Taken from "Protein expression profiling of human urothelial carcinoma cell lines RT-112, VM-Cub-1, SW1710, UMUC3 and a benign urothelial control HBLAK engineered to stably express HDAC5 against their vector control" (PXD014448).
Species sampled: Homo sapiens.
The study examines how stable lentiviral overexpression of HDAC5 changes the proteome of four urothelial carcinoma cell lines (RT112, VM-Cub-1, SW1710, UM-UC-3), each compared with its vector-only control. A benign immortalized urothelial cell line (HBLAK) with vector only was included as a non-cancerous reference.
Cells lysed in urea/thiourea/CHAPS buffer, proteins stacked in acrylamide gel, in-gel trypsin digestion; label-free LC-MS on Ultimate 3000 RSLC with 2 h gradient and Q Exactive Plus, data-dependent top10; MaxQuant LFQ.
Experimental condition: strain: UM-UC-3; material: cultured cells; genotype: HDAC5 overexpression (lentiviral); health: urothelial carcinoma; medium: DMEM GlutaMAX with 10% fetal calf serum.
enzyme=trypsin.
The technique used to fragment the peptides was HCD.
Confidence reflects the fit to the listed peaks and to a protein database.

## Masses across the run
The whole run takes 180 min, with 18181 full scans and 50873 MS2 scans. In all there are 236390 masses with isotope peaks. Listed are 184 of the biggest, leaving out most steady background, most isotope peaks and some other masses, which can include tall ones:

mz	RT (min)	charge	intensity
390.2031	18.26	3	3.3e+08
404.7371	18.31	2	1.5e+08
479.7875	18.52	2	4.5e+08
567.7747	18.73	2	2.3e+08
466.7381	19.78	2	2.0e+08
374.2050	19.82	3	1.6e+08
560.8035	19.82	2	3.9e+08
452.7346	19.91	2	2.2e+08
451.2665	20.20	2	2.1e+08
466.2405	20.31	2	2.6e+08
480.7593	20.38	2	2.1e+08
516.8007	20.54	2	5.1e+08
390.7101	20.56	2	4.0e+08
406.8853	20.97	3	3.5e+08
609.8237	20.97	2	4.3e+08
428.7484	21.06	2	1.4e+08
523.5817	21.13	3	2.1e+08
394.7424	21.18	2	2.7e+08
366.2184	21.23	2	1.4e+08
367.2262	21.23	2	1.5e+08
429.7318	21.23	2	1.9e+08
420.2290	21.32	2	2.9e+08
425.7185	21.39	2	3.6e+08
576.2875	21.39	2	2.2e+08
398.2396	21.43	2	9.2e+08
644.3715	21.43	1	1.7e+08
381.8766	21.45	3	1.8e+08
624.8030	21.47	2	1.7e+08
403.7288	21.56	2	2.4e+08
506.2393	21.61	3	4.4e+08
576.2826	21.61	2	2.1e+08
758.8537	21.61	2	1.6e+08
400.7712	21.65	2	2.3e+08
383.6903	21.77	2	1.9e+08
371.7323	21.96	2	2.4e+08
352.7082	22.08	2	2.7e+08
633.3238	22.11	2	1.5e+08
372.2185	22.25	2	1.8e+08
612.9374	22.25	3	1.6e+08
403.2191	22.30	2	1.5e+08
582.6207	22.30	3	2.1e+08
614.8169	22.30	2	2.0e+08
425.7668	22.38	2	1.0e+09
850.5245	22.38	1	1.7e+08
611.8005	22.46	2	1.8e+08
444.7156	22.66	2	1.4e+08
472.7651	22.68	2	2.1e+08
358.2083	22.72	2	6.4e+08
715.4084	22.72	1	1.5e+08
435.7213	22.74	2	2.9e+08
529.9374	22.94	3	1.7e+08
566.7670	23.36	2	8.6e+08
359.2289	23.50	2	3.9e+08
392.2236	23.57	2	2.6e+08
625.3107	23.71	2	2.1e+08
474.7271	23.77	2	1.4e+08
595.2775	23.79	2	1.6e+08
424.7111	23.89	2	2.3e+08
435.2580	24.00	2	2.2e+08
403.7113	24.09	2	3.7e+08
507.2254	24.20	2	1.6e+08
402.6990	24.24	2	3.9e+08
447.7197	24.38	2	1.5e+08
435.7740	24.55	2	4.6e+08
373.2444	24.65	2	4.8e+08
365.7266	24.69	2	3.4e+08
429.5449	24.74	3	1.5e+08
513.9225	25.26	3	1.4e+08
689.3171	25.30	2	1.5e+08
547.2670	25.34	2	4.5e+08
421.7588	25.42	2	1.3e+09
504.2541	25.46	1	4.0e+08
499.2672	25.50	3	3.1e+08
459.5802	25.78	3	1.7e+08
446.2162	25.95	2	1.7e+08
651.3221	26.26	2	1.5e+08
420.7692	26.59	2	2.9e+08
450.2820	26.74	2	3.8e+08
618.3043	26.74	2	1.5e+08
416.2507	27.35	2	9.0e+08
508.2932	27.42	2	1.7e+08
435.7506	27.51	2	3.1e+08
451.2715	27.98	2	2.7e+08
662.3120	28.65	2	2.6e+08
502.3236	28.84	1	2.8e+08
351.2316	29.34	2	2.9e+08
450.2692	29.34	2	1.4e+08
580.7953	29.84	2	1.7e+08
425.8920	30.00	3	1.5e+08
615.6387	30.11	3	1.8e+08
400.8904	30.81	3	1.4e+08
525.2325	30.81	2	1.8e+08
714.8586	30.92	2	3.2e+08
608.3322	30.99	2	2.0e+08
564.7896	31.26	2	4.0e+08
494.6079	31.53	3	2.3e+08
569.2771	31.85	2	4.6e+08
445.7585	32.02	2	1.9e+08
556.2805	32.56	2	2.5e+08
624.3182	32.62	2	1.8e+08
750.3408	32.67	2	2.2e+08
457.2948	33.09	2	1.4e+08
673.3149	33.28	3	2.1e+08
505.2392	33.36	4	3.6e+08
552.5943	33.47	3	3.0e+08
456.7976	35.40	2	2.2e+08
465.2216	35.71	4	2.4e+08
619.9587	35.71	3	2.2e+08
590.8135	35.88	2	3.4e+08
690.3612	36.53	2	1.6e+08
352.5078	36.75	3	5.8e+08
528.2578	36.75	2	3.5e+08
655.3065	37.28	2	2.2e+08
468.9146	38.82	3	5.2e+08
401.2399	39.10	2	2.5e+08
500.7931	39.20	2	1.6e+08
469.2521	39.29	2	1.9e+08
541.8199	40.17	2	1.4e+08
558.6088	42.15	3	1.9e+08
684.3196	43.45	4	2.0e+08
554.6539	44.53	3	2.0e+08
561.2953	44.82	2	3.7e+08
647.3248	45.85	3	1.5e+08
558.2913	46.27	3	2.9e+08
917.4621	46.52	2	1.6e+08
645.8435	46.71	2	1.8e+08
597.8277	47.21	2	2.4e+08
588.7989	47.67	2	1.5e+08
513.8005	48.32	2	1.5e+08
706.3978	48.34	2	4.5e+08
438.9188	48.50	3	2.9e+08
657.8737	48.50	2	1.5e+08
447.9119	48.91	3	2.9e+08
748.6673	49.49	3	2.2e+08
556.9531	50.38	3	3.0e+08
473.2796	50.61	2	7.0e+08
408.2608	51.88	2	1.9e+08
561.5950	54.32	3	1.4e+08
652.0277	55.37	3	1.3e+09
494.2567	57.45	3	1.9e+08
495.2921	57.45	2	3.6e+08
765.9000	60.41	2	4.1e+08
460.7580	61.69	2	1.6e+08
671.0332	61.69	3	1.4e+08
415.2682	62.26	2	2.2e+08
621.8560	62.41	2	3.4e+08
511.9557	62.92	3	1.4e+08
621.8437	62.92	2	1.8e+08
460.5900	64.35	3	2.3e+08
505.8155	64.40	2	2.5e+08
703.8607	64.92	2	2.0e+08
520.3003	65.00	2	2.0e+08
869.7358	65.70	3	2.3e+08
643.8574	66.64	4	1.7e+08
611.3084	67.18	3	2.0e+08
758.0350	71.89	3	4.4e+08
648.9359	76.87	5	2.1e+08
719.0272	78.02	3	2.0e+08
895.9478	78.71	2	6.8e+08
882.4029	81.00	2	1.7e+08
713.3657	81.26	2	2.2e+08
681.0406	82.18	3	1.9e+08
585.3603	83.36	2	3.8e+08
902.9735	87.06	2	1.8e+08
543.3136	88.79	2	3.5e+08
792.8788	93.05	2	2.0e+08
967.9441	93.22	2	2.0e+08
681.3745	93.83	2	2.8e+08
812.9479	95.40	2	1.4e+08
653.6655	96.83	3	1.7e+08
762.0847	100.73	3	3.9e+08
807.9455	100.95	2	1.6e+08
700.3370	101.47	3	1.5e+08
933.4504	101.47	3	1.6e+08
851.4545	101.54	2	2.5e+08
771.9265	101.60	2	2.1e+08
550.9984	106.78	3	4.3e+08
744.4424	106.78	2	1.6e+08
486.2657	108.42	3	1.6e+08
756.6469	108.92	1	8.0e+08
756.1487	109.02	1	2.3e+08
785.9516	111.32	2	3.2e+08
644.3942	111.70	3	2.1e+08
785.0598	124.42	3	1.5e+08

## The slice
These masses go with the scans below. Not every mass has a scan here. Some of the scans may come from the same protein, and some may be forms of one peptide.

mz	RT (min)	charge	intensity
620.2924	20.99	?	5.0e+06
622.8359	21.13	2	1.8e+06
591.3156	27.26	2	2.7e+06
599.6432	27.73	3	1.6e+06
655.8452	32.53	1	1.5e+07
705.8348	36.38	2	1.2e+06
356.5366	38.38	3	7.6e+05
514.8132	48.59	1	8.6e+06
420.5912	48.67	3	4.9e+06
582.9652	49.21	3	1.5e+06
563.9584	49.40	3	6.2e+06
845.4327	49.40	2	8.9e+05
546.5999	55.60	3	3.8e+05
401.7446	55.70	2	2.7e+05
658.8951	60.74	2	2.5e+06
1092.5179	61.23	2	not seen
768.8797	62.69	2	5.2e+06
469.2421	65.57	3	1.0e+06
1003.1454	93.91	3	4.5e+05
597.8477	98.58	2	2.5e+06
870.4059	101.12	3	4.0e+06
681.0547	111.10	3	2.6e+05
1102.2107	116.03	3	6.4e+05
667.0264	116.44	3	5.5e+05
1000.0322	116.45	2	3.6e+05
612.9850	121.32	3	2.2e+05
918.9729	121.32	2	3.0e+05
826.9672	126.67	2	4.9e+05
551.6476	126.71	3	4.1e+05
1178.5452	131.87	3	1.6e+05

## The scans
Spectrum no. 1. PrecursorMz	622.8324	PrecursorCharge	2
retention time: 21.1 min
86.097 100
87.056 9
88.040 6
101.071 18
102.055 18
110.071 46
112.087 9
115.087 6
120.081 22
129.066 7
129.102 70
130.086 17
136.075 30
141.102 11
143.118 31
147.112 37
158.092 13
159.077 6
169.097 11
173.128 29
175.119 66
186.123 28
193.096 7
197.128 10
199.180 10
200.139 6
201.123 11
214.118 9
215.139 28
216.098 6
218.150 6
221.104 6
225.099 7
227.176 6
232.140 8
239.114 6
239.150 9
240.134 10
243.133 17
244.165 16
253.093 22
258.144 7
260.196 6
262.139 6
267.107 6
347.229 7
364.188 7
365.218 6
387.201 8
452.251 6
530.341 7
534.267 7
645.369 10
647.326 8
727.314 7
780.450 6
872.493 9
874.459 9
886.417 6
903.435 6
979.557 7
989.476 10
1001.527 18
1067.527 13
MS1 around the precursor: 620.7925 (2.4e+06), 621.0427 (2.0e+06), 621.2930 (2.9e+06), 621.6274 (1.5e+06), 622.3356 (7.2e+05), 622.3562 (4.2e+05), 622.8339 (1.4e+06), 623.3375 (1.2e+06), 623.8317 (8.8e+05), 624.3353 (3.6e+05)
Call: VRDNIC[+57.0215]GALAR
Est. probability: 99%
From: Importin-4 (IPO4, Q8TEX9)
Peak assignments:
86.10  imm L/I
87.06  imm N
88.04  imm D
112.09  imm R-NH3
158.09  y1-NH3
175.12  y1
239.15  b2-NH3
647.33  y6
874.46  y8
886.42  b8
989.48  y9

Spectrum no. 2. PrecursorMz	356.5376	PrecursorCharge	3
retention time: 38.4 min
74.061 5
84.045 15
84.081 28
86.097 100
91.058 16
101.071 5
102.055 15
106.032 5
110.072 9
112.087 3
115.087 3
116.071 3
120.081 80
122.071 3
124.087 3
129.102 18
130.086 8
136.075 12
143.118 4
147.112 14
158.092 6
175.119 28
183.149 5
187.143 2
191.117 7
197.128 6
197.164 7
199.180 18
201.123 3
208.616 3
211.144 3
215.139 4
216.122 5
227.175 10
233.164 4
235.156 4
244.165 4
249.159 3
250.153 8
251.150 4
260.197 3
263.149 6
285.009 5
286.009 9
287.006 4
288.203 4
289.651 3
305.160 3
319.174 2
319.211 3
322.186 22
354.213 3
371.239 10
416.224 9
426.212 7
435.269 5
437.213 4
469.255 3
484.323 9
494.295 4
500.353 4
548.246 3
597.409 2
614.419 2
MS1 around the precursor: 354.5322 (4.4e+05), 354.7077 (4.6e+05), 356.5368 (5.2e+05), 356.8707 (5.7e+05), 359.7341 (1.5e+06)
Call: KILFEDFR
Est. probability: 75%
From: Prolyl 3-hydroxylase OGFOD1 (OGFOD1, Q8N543), if the peptide is right
Peak assignments:
84.05  imm E-H2O
84.08  imm K-NH3
86.10  imm L/I
102.06  imm E
112.09  imm R-NH3
120.08  imm F
158.09  y1-NH3
175.12  y1
199.18  int. IL-CO
227.18  int. IL
305.16  y2-NH3
322.19  y2
437.21  y3
484.32  b4-H2O
548.25  y4-H2O

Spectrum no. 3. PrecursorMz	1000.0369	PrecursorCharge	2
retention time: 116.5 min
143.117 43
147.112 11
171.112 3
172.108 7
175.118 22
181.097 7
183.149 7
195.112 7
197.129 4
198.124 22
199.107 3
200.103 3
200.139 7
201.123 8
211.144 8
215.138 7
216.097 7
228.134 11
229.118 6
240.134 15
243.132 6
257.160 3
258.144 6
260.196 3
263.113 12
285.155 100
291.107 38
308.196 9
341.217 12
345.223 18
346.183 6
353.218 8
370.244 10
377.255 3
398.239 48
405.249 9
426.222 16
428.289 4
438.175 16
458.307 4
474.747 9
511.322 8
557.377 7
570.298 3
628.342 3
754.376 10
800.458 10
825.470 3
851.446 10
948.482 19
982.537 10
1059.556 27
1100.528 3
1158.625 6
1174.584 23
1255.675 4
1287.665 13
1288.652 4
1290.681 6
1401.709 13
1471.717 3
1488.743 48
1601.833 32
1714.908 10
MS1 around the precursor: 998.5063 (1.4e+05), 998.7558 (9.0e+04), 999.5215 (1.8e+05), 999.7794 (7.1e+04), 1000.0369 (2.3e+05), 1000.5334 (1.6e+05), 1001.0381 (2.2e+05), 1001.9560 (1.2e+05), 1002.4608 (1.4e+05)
Call: [+57.0215]-LNIISNLDC[+57.0215]VNEVIGIR
Est. probability: 85%
From: Serine/threonine-protein phosphatase 2A 65 kDa regulatory subunit A alpha isoform (PPP2R1A, P30153) (or a close relative)
Peak assignments:
143.12  a1
171.11  b1
175.12  y1
200.14  int. NI-CO
201.12  int. IS
228.13  int. NI
229.12  int. LD
257.16  a2
285.16  b2
341.22  int. NII
345.22  y3
370.24  a3
398.24  b3
458.31  y4
511.32  b4
557.38  y5
800.46  y7
1059.56  y9
1100.53  b9
1174.58  y10
1287.67  y11
1401.71  y12
1471.72  y13-NH3
1488.74  y13
1601.83  y14
1714.91  y15

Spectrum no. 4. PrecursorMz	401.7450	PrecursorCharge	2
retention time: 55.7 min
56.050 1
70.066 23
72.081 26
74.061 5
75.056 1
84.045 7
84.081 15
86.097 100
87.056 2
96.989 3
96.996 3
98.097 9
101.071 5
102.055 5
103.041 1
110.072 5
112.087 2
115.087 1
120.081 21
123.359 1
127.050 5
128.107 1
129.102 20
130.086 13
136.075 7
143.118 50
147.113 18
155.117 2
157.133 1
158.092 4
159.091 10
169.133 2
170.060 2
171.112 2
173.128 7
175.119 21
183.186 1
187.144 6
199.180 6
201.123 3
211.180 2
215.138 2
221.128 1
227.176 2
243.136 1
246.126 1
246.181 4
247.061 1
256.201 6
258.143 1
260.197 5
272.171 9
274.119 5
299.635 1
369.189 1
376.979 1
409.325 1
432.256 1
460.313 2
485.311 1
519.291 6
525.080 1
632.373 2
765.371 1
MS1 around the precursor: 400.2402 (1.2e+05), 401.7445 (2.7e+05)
Call: AVLSWVK
Est. probability: 95%
From: Kelch-like protein 17 (KLHL17, Q6TDP4)
Peak assignments:
72.08  imm V
84.08  imm K-NH3
86.10  imm L/I
129.10  y1-H2O
130.09  y1-NH3
143.12  a2
147.11  y1
159.09  imm W
171.11  b2
173.13  int. LS-CO
201.12  int. LS
246.18  y2
256.20  a3
274.12  int. SW
432.26  y3
519.29  y4
632.37  y5

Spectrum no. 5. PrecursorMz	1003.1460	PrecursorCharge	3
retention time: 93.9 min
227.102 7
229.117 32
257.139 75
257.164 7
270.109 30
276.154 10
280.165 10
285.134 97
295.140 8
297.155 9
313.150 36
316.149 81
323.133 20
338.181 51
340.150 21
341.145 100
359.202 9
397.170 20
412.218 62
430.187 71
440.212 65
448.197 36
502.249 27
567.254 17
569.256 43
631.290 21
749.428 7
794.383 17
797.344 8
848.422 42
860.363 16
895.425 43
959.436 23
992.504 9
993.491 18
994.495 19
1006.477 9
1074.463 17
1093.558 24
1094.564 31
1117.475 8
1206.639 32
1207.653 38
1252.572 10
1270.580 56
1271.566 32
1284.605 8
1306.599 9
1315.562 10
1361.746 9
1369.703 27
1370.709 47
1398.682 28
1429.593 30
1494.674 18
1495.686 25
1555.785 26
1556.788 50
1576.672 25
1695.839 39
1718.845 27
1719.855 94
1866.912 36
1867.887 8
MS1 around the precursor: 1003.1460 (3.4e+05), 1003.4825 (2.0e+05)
Call: [-17.0265]-QGTAVEVEAESLDPTVKPVDVGGDEPEEK
Est. probability: 90%
From: Nuclear autoantigenic sperm protein (NASP, P49321)
Peak assignments:
270.11  b3
276.15  y2
313.15  a4
316.15  y5++
323.13  b4-H2O
341.15  b4
412.22  a5
440.21  b5
502.25  y4
569.26  b6
631.29  y5
848.42  y16++
860.36  y8
959.44  y9
1074.46  y10
1252.57  y12-H2O
1270.58  y12
1284.61  y24++
1398.68  y13
1695.84  y16
1719.86  b17-H2O

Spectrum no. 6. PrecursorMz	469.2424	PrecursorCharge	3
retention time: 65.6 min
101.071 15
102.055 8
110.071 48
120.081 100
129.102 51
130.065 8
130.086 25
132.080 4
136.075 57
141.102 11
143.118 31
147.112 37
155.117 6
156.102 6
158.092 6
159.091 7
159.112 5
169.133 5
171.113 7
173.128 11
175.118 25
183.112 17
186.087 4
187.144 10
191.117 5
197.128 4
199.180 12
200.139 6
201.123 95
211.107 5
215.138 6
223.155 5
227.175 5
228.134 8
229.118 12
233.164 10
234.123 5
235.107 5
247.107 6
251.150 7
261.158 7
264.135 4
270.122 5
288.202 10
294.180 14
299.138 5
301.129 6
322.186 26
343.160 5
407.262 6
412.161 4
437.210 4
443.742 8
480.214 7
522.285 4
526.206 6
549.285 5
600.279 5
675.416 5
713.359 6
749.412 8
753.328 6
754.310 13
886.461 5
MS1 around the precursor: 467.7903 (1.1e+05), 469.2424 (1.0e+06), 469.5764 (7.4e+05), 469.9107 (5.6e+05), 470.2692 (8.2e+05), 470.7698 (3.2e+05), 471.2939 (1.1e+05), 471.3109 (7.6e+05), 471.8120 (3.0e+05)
Call: DLQYHNLDLFK
Est. probability: 99%
From: FAST kinase domain-containing protein 2, mitochondrial (FASTKD2, Q9NYY8)
Peak assignments:
101.07  imm Q
110.07  imm H
120.08  imm F
129.10  y1-H2O
130.09  y1-NH3
136.08  imm Y
147.11  y1
200.14  int. NL-CO
201.12  a2
211.11  b2-H2O
228.13  int. NL
229.12  b2
233.16  int. LF-CO
261.16  int. LF
294.18  y2
301.13  int. YH
343.16  int. NLD
407.26  y3
443.74  y7++
480.21  int. HNLD
522.29  y4
749.41  y6
753.33  b6-H2O
754.31  b6-NH3
886.46  y7

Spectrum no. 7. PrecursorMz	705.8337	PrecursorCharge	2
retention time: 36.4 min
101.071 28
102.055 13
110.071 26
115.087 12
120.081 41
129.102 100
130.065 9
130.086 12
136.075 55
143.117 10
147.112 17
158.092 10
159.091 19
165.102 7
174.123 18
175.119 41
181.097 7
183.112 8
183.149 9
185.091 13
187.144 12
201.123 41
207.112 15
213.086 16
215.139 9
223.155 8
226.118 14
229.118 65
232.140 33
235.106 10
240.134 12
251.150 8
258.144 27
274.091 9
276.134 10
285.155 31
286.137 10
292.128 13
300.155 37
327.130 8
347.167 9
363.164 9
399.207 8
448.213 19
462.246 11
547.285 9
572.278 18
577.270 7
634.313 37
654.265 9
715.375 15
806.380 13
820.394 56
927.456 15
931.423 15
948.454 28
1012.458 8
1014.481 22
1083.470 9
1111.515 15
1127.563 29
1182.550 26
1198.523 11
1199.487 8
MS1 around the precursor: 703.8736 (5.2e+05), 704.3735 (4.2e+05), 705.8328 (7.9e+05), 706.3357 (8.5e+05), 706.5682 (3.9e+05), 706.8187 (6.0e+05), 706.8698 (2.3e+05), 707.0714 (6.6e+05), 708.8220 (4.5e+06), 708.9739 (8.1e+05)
Call: VEAYQWSVSEGR
Est. probability: 99%
From: Phospholipase A-2-activating protein (PLAA, Q9Y263)
Peak assignments:
101.07  imm Q
102.06  imm E
136.08  imm Y
158.09  y1-NH3
159.09  imm W
175.12  y1
201.12  a2
207.11  int. AY-CO
229.12  b2
232.14  y2
235.11  int. AY
292.13  int. YQ
300.16  b3
363.16  int. AYQ
448.21  y4
547.29  y5
634.31  y6
820.39  y7
931.42  y8-NH3
948.45  y8
1111.52  y9
1182.55  y10

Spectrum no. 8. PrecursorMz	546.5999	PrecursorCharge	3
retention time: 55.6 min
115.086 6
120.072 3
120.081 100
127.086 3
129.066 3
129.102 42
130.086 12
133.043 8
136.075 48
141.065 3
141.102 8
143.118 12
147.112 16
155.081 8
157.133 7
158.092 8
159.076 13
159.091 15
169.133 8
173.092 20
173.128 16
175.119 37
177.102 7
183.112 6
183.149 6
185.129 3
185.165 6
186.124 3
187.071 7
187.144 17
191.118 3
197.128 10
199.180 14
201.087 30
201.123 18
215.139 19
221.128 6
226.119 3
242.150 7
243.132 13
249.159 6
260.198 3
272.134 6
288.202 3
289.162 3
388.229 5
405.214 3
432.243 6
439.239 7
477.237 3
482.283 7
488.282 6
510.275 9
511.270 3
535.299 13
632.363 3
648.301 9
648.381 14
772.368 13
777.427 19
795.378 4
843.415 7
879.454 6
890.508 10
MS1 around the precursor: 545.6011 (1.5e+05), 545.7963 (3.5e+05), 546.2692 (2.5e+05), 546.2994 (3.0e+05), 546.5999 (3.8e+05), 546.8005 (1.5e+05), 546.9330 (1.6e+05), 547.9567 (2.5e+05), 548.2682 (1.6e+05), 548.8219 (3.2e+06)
Call: RGPQAFDAFC[+57.0215]EALR
Est. probability: 99%
From: Caspase-2 (CASP2, P42575)
Peak assignments:
120.08  imm F
133.04  imm C(cam)
158.09  y1-NH3
175.12  y1
288.20  y2
439.24  b4
482.28  a5
488.28  y4
510.28  b5
648.30  y5
772.37  b7
795.38  y6
843.42  b8

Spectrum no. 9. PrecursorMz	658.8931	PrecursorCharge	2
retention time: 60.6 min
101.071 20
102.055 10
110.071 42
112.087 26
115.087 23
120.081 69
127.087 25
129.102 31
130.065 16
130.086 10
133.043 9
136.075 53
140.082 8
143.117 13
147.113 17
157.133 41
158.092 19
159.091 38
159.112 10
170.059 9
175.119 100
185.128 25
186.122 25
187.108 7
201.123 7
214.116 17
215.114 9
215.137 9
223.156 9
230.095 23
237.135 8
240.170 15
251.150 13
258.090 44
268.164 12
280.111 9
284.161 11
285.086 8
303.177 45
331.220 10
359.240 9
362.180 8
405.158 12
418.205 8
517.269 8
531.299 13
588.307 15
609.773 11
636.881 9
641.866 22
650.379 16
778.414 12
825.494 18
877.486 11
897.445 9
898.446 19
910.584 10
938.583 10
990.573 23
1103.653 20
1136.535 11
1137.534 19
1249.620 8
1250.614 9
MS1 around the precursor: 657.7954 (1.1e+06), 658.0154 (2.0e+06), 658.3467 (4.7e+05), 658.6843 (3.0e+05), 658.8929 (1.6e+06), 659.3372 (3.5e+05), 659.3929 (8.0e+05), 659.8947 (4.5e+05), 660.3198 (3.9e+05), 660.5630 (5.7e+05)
Call: [+57.0215]-RILVATNLFGR
Est. probability: 85%
From: Spliceosome RNA helicase DDX39B (DDX39B, Q13838) (or a close relative)
Peak assignments:
112.09  imm R-NH3
120.08  imm F
158.09  y1-NH3
175.12  y1
215.11  y2-NH3
362.18  y3-NH3
650.38  parent-NH3++
778.41  y7
825.49  b7
877.49  y8
910.58  a8
938.58  b8
990.57  y9
1103.65  y10

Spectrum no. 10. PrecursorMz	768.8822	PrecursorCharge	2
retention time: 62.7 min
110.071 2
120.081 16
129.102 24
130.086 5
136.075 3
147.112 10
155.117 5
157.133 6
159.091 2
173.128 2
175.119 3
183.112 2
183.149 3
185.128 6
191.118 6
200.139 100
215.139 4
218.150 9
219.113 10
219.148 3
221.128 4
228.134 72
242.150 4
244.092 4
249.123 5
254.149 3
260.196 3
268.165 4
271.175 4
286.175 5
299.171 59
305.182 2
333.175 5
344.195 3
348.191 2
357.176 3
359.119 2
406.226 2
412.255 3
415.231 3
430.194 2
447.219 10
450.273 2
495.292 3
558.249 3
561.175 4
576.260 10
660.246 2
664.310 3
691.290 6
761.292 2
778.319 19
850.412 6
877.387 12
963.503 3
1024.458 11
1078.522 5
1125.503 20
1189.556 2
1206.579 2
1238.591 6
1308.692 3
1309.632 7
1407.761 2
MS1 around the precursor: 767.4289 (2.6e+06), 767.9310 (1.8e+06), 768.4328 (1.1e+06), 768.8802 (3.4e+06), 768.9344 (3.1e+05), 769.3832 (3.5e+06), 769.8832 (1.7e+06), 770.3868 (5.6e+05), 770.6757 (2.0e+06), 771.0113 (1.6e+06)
Call: [+57.0215]-GLAITFVSDENDAK
Est. probability: 70%
From: Spliceosome RNA helicase DDX39B (DDX39B, Q13838) (or a close relative), if the peptide is right
Peak assignments:
120.08  imm F
129.10  y1-H2O
130.09  y1-NH3
147.11  y1
157.13  int. LA-CO
185.13  int. LA
200.14  a2
215.14  int. IT
218.15  y2
221.13  int. TF-CO
228.13  b2
244.09  int. EN
249.12  int. TF
268.17  int. AIT-H2O
271.18  a3
286.18  int. AIT
299.17  b3
333.18  y3
348.19  int. TFV
359.12  int. DEN
412.26  b4
430.19  y4-NH3
447.22  y4
495.29  b5-H2O
558.25  y5-H2O
576.26  y5
691.29  y6
761.29  y7-NH3
778.32  y7
877.39  y8
1024.46  y9
1125.50  y10
1238.59  y11
1309.63  y12

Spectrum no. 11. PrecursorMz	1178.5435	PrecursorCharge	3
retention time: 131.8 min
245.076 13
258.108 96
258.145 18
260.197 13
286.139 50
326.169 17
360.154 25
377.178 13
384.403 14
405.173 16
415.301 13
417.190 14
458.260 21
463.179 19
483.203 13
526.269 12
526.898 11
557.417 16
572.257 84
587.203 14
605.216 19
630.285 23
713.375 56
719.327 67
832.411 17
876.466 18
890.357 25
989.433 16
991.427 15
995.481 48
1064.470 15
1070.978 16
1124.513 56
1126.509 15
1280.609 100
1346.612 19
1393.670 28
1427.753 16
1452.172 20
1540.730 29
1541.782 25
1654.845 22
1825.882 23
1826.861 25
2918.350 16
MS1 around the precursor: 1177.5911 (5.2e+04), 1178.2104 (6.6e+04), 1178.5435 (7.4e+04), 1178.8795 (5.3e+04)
Call: AGEFPQPDFPDDYN[+0.9840]LGDIFLGVEYIFHQC[+57.0215]K at M+1
Est. probability: 60%
Close rivals: AGEFPQPDFPDDYNLGDIFLGVEYIFHQC[+57.0215]K at M+2 [30%]
The 1 Da shift has two readings: isotope or deamidation.
From: Endoribonuclease YbeY (YBEY, P58557)
Peak assignments, taking the likeliest candidate:
258.11  b3
286.14  int. N[+0.9840]LG
360.15  int. PDF
377.18  a4
405.17  b4
417.19  y3-H2O
572.26  y4
630.29  b6
719.33  y5
832.41  y6
989.43  b9
995.48  y7
1124.51  y8
1280.61  y10
1393.67  y11
1452.17  y24++
1825.88  y15

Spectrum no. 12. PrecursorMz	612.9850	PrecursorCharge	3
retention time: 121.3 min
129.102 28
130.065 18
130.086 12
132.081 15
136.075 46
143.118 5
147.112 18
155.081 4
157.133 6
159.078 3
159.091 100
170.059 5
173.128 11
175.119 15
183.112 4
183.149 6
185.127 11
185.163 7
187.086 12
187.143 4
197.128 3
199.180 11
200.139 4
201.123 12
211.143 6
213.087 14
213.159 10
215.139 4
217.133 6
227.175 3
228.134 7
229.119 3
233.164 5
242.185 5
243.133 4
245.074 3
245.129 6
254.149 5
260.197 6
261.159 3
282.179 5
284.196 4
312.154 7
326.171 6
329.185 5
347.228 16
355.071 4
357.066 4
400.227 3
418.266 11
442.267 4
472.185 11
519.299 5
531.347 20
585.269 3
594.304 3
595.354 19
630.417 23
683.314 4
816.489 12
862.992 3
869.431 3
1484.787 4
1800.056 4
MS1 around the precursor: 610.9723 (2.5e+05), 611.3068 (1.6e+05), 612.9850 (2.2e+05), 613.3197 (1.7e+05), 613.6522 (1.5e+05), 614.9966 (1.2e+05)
Call: LPDVC[+57.0215]YSWWVLASLK
Est. probability: 99%
From: Geranylgeranyl transferase type-2 subunit beta (RABGGTB, P53611)
Peak assignments:
129.10  y1-H2O
130.09  y1-NH3
136.08  imm Y
147.11  y1
157.13  int. LA-CO
159.08  int. AS
159.09  imm W
183.15  a2
185.13  int. LA
185.16  int. VL-CO
201.12  y4-NH3++
211.14  b2
213.09  int. PD
213.16  int. VL
242.19  y2-H2O
260.20  y2
284.20  int. VLA
312.15  int. PDV
326.17  b3
347.23  y3
418.27  y4
472.19  int. PDVC[+57.0215]
531.35  y5
585.27  b5
630.42  y6
816.49  y7

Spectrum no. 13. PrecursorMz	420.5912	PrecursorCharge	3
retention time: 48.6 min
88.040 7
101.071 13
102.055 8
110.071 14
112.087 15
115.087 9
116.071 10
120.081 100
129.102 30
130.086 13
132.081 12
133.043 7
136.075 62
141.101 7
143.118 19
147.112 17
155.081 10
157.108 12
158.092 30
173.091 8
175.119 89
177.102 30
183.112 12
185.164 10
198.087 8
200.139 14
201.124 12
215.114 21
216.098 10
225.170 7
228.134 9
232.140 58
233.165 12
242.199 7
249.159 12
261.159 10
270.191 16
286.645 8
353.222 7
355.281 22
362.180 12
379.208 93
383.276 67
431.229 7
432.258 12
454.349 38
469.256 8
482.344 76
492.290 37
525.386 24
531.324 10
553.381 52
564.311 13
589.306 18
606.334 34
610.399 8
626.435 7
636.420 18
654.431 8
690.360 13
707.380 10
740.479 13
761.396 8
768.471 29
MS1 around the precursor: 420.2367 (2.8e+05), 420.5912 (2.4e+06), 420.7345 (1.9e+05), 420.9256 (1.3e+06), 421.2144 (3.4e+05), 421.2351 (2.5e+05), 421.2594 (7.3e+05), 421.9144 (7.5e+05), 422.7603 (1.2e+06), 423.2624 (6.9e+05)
Call: RILVATNLFGR
Est. probability: 99%
From: Spliceosome RNA helicase DDX39B (DDX39B, Q13838) (or a close relative)
Peak assignments:
112.09  imm R-NH3
120.08  imm F
155.08  int. AT-H2O
157.11  y1-H2O
158.09  y1-NH3
173.09  int. AT
175.12  y1
198.09  int. TN-H2O
200.14  int. NL-CO
215.11  y2-NH3
216.10  int. TN
228.13  int. NL
232.14  y2
233.17  b4-NH3++
242.20  a2
261.16  int. LF
270.19  b2
355.28  a3
362.18  y3-NH3
379.21  y3
383.28  b3
454.35  a4
482.34  b4
492.29  y4
525.39  a5
553.38  b5
589.31  y5-NH3
606.33  y5
626.44  a6
636.42  b6-H2O
654.43  b6
690.36  y6-NH3
707.38  y6
740.48  a7
761.40  y7-NH3
768.47  b7

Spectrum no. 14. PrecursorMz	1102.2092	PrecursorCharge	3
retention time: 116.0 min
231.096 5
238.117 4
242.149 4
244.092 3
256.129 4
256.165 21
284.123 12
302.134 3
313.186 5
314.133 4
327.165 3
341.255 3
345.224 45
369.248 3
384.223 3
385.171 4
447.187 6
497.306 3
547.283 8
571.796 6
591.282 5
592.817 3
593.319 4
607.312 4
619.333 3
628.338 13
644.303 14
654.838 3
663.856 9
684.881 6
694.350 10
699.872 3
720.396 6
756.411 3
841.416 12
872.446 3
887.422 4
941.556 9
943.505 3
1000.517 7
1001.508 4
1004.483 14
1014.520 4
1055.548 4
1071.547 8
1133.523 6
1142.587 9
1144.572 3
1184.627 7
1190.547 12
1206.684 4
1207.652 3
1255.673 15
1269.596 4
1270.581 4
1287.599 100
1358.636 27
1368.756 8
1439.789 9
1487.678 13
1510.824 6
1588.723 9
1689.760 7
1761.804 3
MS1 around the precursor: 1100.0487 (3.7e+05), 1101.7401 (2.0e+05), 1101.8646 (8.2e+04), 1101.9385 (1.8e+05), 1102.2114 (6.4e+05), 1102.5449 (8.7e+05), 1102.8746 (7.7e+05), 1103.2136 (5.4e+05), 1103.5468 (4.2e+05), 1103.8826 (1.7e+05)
Call: unassigned

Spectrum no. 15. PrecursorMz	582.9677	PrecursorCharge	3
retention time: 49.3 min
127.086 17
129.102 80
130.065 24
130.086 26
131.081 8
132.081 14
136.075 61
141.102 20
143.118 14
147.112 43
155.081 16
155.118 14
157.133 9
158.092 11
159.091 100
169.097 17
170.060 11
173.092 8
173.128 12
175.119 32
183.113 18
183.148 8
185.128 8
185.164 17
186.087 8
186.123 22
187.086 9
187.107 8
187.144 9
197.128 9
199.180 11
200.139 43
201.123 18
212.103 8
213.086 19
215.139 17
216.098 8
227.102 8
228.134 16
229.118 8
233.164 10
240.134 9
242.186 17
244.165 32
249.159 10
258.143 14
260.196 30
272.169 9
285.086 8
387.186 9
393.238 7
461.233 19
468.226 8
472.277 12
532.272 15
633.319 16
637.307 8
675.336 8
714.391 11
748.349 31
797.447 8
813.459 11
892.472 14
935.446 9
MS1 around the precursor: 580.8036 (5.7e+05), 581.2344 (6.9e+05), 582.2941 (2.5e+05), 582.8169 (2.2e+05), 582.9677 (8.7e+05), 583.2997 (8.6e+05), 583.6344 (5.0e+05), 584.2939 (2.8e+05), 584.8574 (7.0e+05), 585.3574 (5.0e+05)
Call: [+57.0215]-GPIKFNVWDTAGQEK
Est. probability: 65%
From: GTP-binding nuclear protein Ran (RAN, P62826), if the peptide is right
Peak assignments:
129.10  y1-H2O
130.09  y1-NH3
147.11  y1
159.09  imm W
212.10  b2
258.14  y2-H2O
387.19  y3-NH3
461.23  y4
532.27  y5
633.32  y6
714.39  b6
748.35  y7
813.46  b7

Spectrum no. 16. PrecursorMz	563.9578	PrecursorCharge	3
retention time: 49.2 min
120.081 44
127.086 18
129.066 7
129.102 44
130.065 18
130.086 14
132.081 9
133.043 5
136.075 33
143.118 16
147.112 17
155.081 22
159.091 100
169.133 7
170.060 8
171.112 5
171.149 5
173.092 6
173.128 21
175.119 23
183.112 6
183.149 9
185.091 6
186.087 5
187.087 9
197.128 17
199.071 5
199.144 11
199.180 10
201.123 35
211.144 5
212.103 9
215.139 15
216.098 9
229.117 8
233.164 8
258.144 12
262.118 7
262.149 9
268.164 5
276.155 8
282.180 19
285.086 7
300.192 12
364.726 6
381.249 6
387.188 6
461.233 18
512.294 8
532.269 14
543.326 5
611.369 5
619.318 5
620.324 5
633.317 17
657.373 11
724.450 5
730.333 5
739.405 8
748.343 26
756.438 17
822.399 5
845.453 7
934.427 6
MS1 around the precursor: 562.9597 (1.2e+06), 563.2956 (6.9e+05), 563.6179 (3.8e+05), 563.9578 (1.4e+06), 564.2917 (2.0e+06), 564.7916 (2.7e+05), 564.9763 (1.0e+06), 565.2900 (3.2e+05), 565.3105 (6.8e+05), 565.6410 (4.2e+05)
Call: GPIKFNVWDTAGQEK
Est. probability: 99%
From: GTP-binding nuclear protein Ran (RAN, P62826)
Peak assignments:
120.08  imm F
127.09  a2
129.07  int. AG
129.10  y1-H2O
130.09  y1-NH3
147.11  y1
155.08  b2
159.09  imm W
173.09  int. TA
183.15  int. PI-CO
186.09  int. GQ
211.14  int. PI
258.14  y2-H2O
262.12  int. FN
268.16  b3
276.16  y2
387.19  y3-NH3
461.23  y4
532.27  y5
543.33  b5
633.32  y6
657.37  b6
730.33  y7-H2O
739.41  b7-NH3
748.34  y7
756.44  b7
934.43  y8

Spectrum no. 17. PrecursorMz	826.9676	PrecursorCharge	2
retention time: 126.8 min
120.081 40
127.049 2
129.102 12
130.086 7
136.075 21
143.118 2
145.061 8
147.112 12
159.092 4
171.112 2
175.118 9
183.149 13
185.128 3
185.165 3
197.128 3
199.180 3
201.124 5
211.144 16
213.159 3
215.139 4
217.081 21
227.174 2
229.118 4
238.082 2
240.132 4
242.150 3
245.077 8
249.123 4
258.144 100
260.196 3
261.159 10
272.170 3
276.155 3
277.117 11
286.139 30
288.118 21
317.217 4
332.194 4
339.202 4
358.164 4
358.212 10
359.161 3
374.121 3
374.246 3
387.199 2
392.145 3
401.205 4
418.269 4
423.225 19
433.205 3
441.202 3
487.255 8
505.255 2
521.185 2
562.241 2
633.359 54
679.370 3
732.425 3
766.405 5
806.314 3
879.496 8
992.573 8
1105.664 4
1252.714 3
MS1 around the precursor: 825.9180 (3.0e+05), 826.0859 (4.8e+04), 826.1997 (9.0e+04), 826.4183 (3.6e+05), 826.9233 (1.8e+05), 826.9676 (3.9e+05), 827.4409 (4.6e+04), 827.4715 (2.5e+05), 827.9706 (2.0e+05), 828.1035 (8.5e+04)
Call: SEALFLLLSNFTGLK
Est. probability: 99%
From: Prolyl 3-hydroxylase OGFOD1 (OGFOD1, Q8N543)
Peak assignments:
120.08  imm F
129.10  y1-H2O
130.09  y1-NH3
147.11  y1
217.08  b2
260.20  y2
288.12  b3
317.22  y3
332.19  int. ALF
401.21  b4
418.27  y4
679.37  y6
766.41  y7
879.50  y8
992.57  y9
1105.66  y10
1252.71  y11

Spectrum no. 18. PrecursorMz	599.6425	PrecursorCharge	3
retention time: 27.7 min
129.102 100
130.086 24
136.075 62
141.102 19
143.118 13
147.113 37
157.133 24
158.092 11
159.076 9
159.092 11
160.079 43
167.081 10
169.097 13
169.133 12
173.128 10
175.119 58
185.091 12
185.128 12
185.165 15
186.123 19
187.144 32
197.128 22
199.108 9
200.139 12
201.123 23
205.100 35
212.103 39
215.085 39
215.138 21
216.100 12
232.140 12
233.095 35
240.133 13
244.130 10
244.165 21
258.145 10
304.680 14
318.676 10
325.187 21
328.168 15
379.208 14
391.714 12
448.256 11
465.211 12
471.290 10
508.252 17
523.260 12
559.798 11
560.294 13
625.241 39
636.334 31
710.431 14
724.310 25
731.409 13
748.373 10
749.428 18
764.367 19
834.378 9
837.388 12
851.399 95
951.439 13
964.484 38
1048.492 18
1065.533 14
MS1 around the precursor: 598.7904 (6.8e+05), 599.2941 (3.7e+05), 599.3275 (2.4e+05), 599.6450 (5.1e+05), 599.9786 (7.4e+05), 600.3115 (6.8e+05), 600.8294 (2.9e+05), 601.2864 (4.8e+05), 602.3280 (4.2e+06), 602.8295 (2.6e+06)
Call: [+57.0215]-KAHEILPNLVC[+57.0215]C[+57.0215]SAK
Est. probability: 65%
Close rivals: K[+57.0215]AHEILPNLVC[+57.0215]C[+57.0215]SAK [10%]
The peaks do not settle the modification site.
From: T-complex protein 1 subunit theta (CCT8, P50990), if the peptide is right
Peak assignments, taking the likeliest candidate:
129.10  y1-H2O
130.09  y1-NH3
147.11  y1
186.12  b1
200.14  y2-H2O
201.12  y2-NH3
240.13  b2-NH3
318.68  b5++
325.19  int. LPN
465.21  y4
523.26  b4
625.24  y5
724.31  y6
749.43  b6
837.39  y7
951.44  y8
1048.49  y9

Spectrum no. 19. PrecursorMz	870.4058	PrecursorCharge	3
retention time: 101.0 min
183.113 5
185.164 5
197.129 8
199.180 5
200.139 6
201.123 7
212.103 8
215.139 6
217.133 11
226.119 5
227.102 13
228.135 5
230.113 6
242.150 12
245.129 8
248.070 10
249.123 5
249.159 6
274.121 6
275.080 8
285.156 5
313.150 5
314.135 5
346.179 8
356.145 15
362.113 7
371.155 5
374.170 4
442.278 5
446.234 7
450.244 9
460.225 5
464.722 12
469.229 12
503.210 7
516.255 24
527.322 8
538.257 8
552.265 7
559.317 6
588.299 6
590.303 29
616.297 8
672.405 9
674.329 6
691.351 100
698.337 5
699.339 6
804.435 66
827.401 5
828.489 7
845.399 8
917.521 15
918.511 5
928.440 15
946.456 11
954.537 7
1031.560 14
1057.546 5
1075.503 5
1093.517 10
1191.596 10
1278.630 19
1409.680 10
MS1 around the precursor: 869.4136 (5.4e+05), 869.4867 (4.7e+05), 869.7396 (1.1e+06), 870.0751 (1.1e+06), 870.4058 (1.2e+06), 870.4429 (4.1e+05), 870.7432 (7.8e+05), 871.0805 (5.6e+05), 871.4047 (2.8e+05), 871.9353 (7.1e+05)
Call: LAGGDWFTSRTSAC[+57.0215]GLFSVC[+57.0215]YPR at M+1
Est. probability: 40%
From: Serine/threonine-protein phosphatase 2A 65 kDa regulatory subunit A alpha isoform (PPP2R1A, P30153), if the peptide is right
Peak assignments:
242.15  b3
464.72  y7++
928.44  y7

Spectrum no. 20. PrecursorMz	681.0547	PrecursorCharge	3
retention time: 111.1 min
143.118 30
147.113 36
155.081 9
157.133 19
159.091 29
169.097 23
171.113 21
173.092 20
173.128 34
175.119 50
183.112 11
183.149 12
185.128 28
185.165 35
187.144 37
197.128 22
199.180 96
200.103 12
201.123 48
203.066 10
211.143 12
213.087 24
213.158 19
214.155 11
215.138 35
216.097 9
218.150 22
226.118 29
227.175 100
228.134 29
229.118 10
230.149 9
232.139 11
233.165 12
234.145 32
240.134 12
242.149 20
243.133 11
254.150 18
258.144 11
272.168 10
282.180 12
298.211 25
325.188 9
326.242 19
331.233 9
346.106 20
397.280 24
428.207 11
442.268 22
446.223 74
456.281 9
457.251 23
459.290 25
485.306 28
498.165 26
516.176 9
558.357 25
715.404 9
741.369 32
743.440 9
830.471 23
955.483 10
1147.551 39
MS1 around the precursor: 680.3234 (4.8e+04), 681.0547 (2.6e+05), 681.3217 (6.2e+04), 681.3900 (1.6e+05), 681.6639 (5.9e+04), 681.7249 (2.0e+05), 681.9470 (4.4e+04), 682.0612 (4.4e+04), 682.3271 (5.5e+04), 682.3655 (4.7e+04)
Call: LLVALGTLISDDSNAVQLAK
Est. probability: 99%
From: Phospholipase A-2-activating protein (PLAA, Q9Y263)
Peak assignments:
147.11  y1
199.18  a2
201.12  y2-NH3
218.15  y2
227.18  b2
230.15  y4++
242.15  int. ALG
326.24  b3
331.23  y3
397.28  b4
442.27  y4-NH3
459.29  y4
558.36  y5
743.44  y7
830.47  y8
1147.55  y11

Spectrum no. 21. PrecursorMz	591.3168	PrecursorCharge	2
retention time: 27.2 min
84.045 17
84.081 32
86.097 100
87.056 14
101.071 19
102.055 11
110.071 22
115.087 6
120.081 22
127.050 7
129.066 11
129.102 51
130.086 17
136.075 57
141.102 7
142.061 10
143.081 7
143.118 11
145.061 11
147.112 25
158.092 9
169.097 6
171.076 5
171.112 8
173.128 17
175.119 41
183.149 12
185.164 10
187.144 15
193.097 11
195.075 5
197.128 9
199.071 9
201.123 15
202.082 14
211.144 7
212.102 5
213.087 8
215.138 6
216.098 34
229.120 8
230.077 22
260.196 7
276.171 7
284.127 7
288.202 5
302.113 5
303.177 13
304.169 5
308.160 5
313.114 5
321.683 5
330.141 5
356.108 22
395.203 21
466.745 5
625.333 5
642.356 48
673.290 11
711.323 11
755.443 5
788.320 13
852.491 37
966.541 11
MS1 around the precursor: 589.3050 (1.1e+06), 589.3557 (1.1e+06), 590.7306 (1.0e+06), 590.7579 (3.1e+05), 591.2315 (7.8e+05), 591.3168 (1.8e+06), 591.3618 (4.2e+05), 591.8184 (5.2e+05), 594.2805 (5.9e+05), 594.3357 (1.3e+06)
Call: TNNPLPLEQR
Est. probability: 99%
From: Exportin-7 (XPO7, Q9UIA9)
Peak assignments:
84.05  imm E-H2O
86.10  imm L/I
87.06  imm N
101.07  imm Q
102.06  imm E
158.09  y1-NH3
175.12  y1
199.07  b2-NH3
216.10  b2
303.18  y2
313.11  b3-NH3
321.68  y5++
330.14  b3
625.33  y5-NH3
642.36  y5
755.44  y6
852.49  y7
966.54  y8

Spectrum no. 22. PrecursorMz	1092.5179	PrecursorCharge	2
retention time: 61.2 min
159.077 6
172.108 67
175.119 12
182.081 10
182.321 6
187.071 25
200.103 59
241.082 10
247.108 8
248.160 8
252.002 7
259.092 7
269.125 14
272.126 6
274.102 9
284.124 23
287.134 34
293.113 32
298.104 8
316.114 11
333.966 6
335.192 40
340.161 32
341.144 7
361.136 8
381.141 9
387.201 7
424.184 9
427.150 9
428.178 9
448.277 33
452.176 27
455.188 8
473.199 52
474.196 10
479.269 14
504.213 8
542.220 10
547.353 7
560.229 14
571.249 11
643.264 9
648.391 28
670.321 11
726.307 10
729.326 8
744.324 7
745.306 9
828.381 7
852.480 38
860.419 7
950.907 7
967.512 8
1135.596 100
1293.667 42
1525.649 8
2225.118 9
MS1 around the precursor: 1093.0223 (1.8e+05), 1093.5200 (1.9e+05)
Call: [+57.0215]-AASADSTTEGTPADGFTVLSTK
Est. probability: 75%
From: Core histone macro-H2A.1 (MACROH2A1, O75367), if the peptide is right
Peak assignments:
159.08  int. AS
172.11  a2
187.07  int. AD
200.10  b2
248.16  y2
269.13  b3-H2O
274.10  int. SAD
284.12  int. PAD
287.13  b3
335.19  y3
340.16  b4-H2O
341.14  int. PADG
361.14  int. SADS
448.28  y4
455.19  b5-H2O
473.20  b5
542.22  b6-H2O
560.23  b6
643.26  b7-H2O
648.39  y6
852.48  y8
967.51  y9
1135.60  y11
1293.67  y13

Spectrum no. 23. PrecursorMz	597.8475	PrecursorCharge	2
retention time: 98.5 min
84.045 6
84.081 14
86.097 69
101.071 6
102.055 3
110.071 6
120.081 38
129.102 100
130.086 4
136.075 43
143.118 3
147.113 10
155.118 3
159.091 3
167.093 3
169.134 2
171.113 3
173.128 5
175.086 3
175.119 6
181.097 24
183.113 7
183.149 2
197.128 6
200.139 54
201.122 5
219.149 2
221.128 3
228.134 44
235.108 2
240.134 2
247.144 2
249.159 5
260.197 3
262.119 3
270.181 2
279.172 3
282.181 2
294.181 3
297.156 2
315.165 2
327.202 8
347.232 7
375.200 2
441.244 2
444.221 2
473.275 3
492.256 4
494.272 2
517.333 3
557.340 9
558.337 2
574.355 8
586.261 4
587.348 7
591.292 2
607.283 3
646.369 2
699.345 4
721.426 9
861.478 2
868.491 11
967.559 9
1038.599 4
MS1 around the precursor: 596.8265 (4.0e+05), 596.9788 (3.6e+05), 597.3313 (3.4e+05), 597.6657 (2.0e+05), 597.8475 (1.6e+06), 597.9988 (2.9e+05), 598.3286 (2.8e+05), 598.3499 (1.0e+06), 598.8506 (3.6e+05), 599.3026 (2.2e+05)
Call: [+57.0215]-VAVFFGGLSIK
Est. probability: 85%
From: Spliceosome RNA helicase DDX39B (DDX39B, Q13838)
Peak assignments:
84.08  imm K-NH3
86.10  imm L/I
120.08  imm F
129.10  a1
130.09  y1-NH3
143.12  int. AV-CO
147.11  y1
171.11  int. AV
173.13  int. LS-CO
183.11  int. LS-H2O
200.14  a2
201.12  int. LS
219.15  int. VF-CO
228.13  b2
247.14  int. VF
260.20  y2
262.12  int. FGG
315.17  int. GGLS
327.20  b3
347.23  y3
375.20  int. FGGL
517.33  y5
574.36  y6
721.43  y7
868.49  y8
967.56  y9
1038.60  y10

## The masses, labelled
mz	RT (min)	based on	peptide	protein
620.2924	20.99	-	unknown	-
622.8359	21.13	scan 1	VRDNIC[+57.0215]GALAR	IPO4
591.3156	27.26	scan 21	TNNPLPLEQR	XPO7
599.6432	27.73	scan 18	[+57.0215]-KAHEILPNLVC[+57.0215]C[+57.0215]SAK (uncertain)	CCT8, if the peptide is right
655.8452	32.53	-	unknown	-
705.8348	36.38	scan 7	VEAYQWSVSEGR	PLAA
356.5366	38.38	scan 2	KILFEDFR (uncertain)	OGFOD1, if the peptide is right
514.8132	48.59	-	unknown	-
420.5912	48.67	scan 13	RILVATNLFGR	DDX39B (or a close relative)
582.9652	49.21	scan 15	[+57.0215]-GPIKFNVWDTAGQEK (uncertain)	RAN, if the peptide is right
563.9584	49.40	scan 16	GPIKFNVWDTAGQEK	RAN
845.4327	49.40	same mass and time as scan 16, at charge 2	GPIKFNVWDTAGQEK	RAN
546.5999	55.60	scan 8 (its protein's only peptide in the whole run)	RGPQAFDAFC[+57.0215]EALR	CASP2 (rests on one peptide)
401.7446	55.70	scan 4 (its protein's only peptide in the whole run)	AVLSWVK	KLHL17 (rests on one peptide)
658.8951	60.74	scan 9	[+57.0215]-RILVATNLFGR	DDX39B (or a close relative)
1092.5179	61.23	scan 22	[+57.0215]-AASADSTTEGTPADGFTVLSTK (uncertain)	MACROH2A1, if the peptide is right
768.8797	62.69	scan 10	[+57.0215]-GLAITFVSDENDAK (uncertain)	DDX39B (or a close relative), if the peptide is right
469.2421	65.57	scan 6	DLQYHNLDLFK	FASTKD2
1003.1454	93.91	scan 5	[-17.0265]-QGTAVEVEAESLDPTVKPVDVGGDEPEEK	NASP
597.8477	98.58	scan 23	[+57.0215]-VAVFFGGLSIK	DDX39B
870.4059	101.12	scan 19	LAGGDWFTSRTSAC[+57.0215]GLFSVC[+57.0215]YPR at M+1 (only a guess)	PPP2R1A, if the peptide is right
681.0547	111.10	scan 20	LLVALGTLISDDSNAVQLAK	PLAA
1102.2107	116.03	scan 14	unknown	-
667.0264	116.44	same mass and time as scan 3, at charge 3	[+57.0215]-LNIISNLDC[+57.0215]VNEVIGIR	PPP2R1A (or a close relative)
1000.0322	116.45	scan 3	[+57.0215]-LNIISNLDC[+57.0215]VNEVIGIR	PPP2R1A (or a close relative)
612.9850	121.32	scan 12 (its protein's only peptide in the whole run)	LPDVC[+57.0215]YSWWVLASLK	RABGGTB (rests on one peptide)
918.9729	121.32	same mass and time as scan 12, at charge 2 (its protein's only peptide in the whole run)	LPDVC[+57.0215]YSWWVLASLK	RABGGTB (rests on one peptide)
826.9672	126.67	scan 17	SEALFLLLSNFTGLK	OGFOD1
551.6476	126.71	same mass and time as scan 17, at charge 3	SEALFLLLSNFTGLK	OGFOD1
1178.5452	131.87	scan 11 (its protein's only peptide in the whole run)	AGEFPQPDFPDDYN[+0.9840]LGDIFLGVEYIFHQC[+57.0215]K at M+1 (uncertain)	YBEY (rests on one peptide)

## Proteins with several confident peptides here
- Scans 7 and 20: 2 peptides of Phospholipase A-2-activating protein (PLAA, Q9Y263). These scans cover residues 362-373 and 745-764 of its 795 residues.
- Scans 9, 13 and 23: 2 peptides of Spliceosome RNA helicase DDX39B (DDX39B, Q13838). These scans cover residues 145-155 and 339-349 of its 428 residues. 1 of the peptides could also come from a close relative. Scan 10 may belong here too.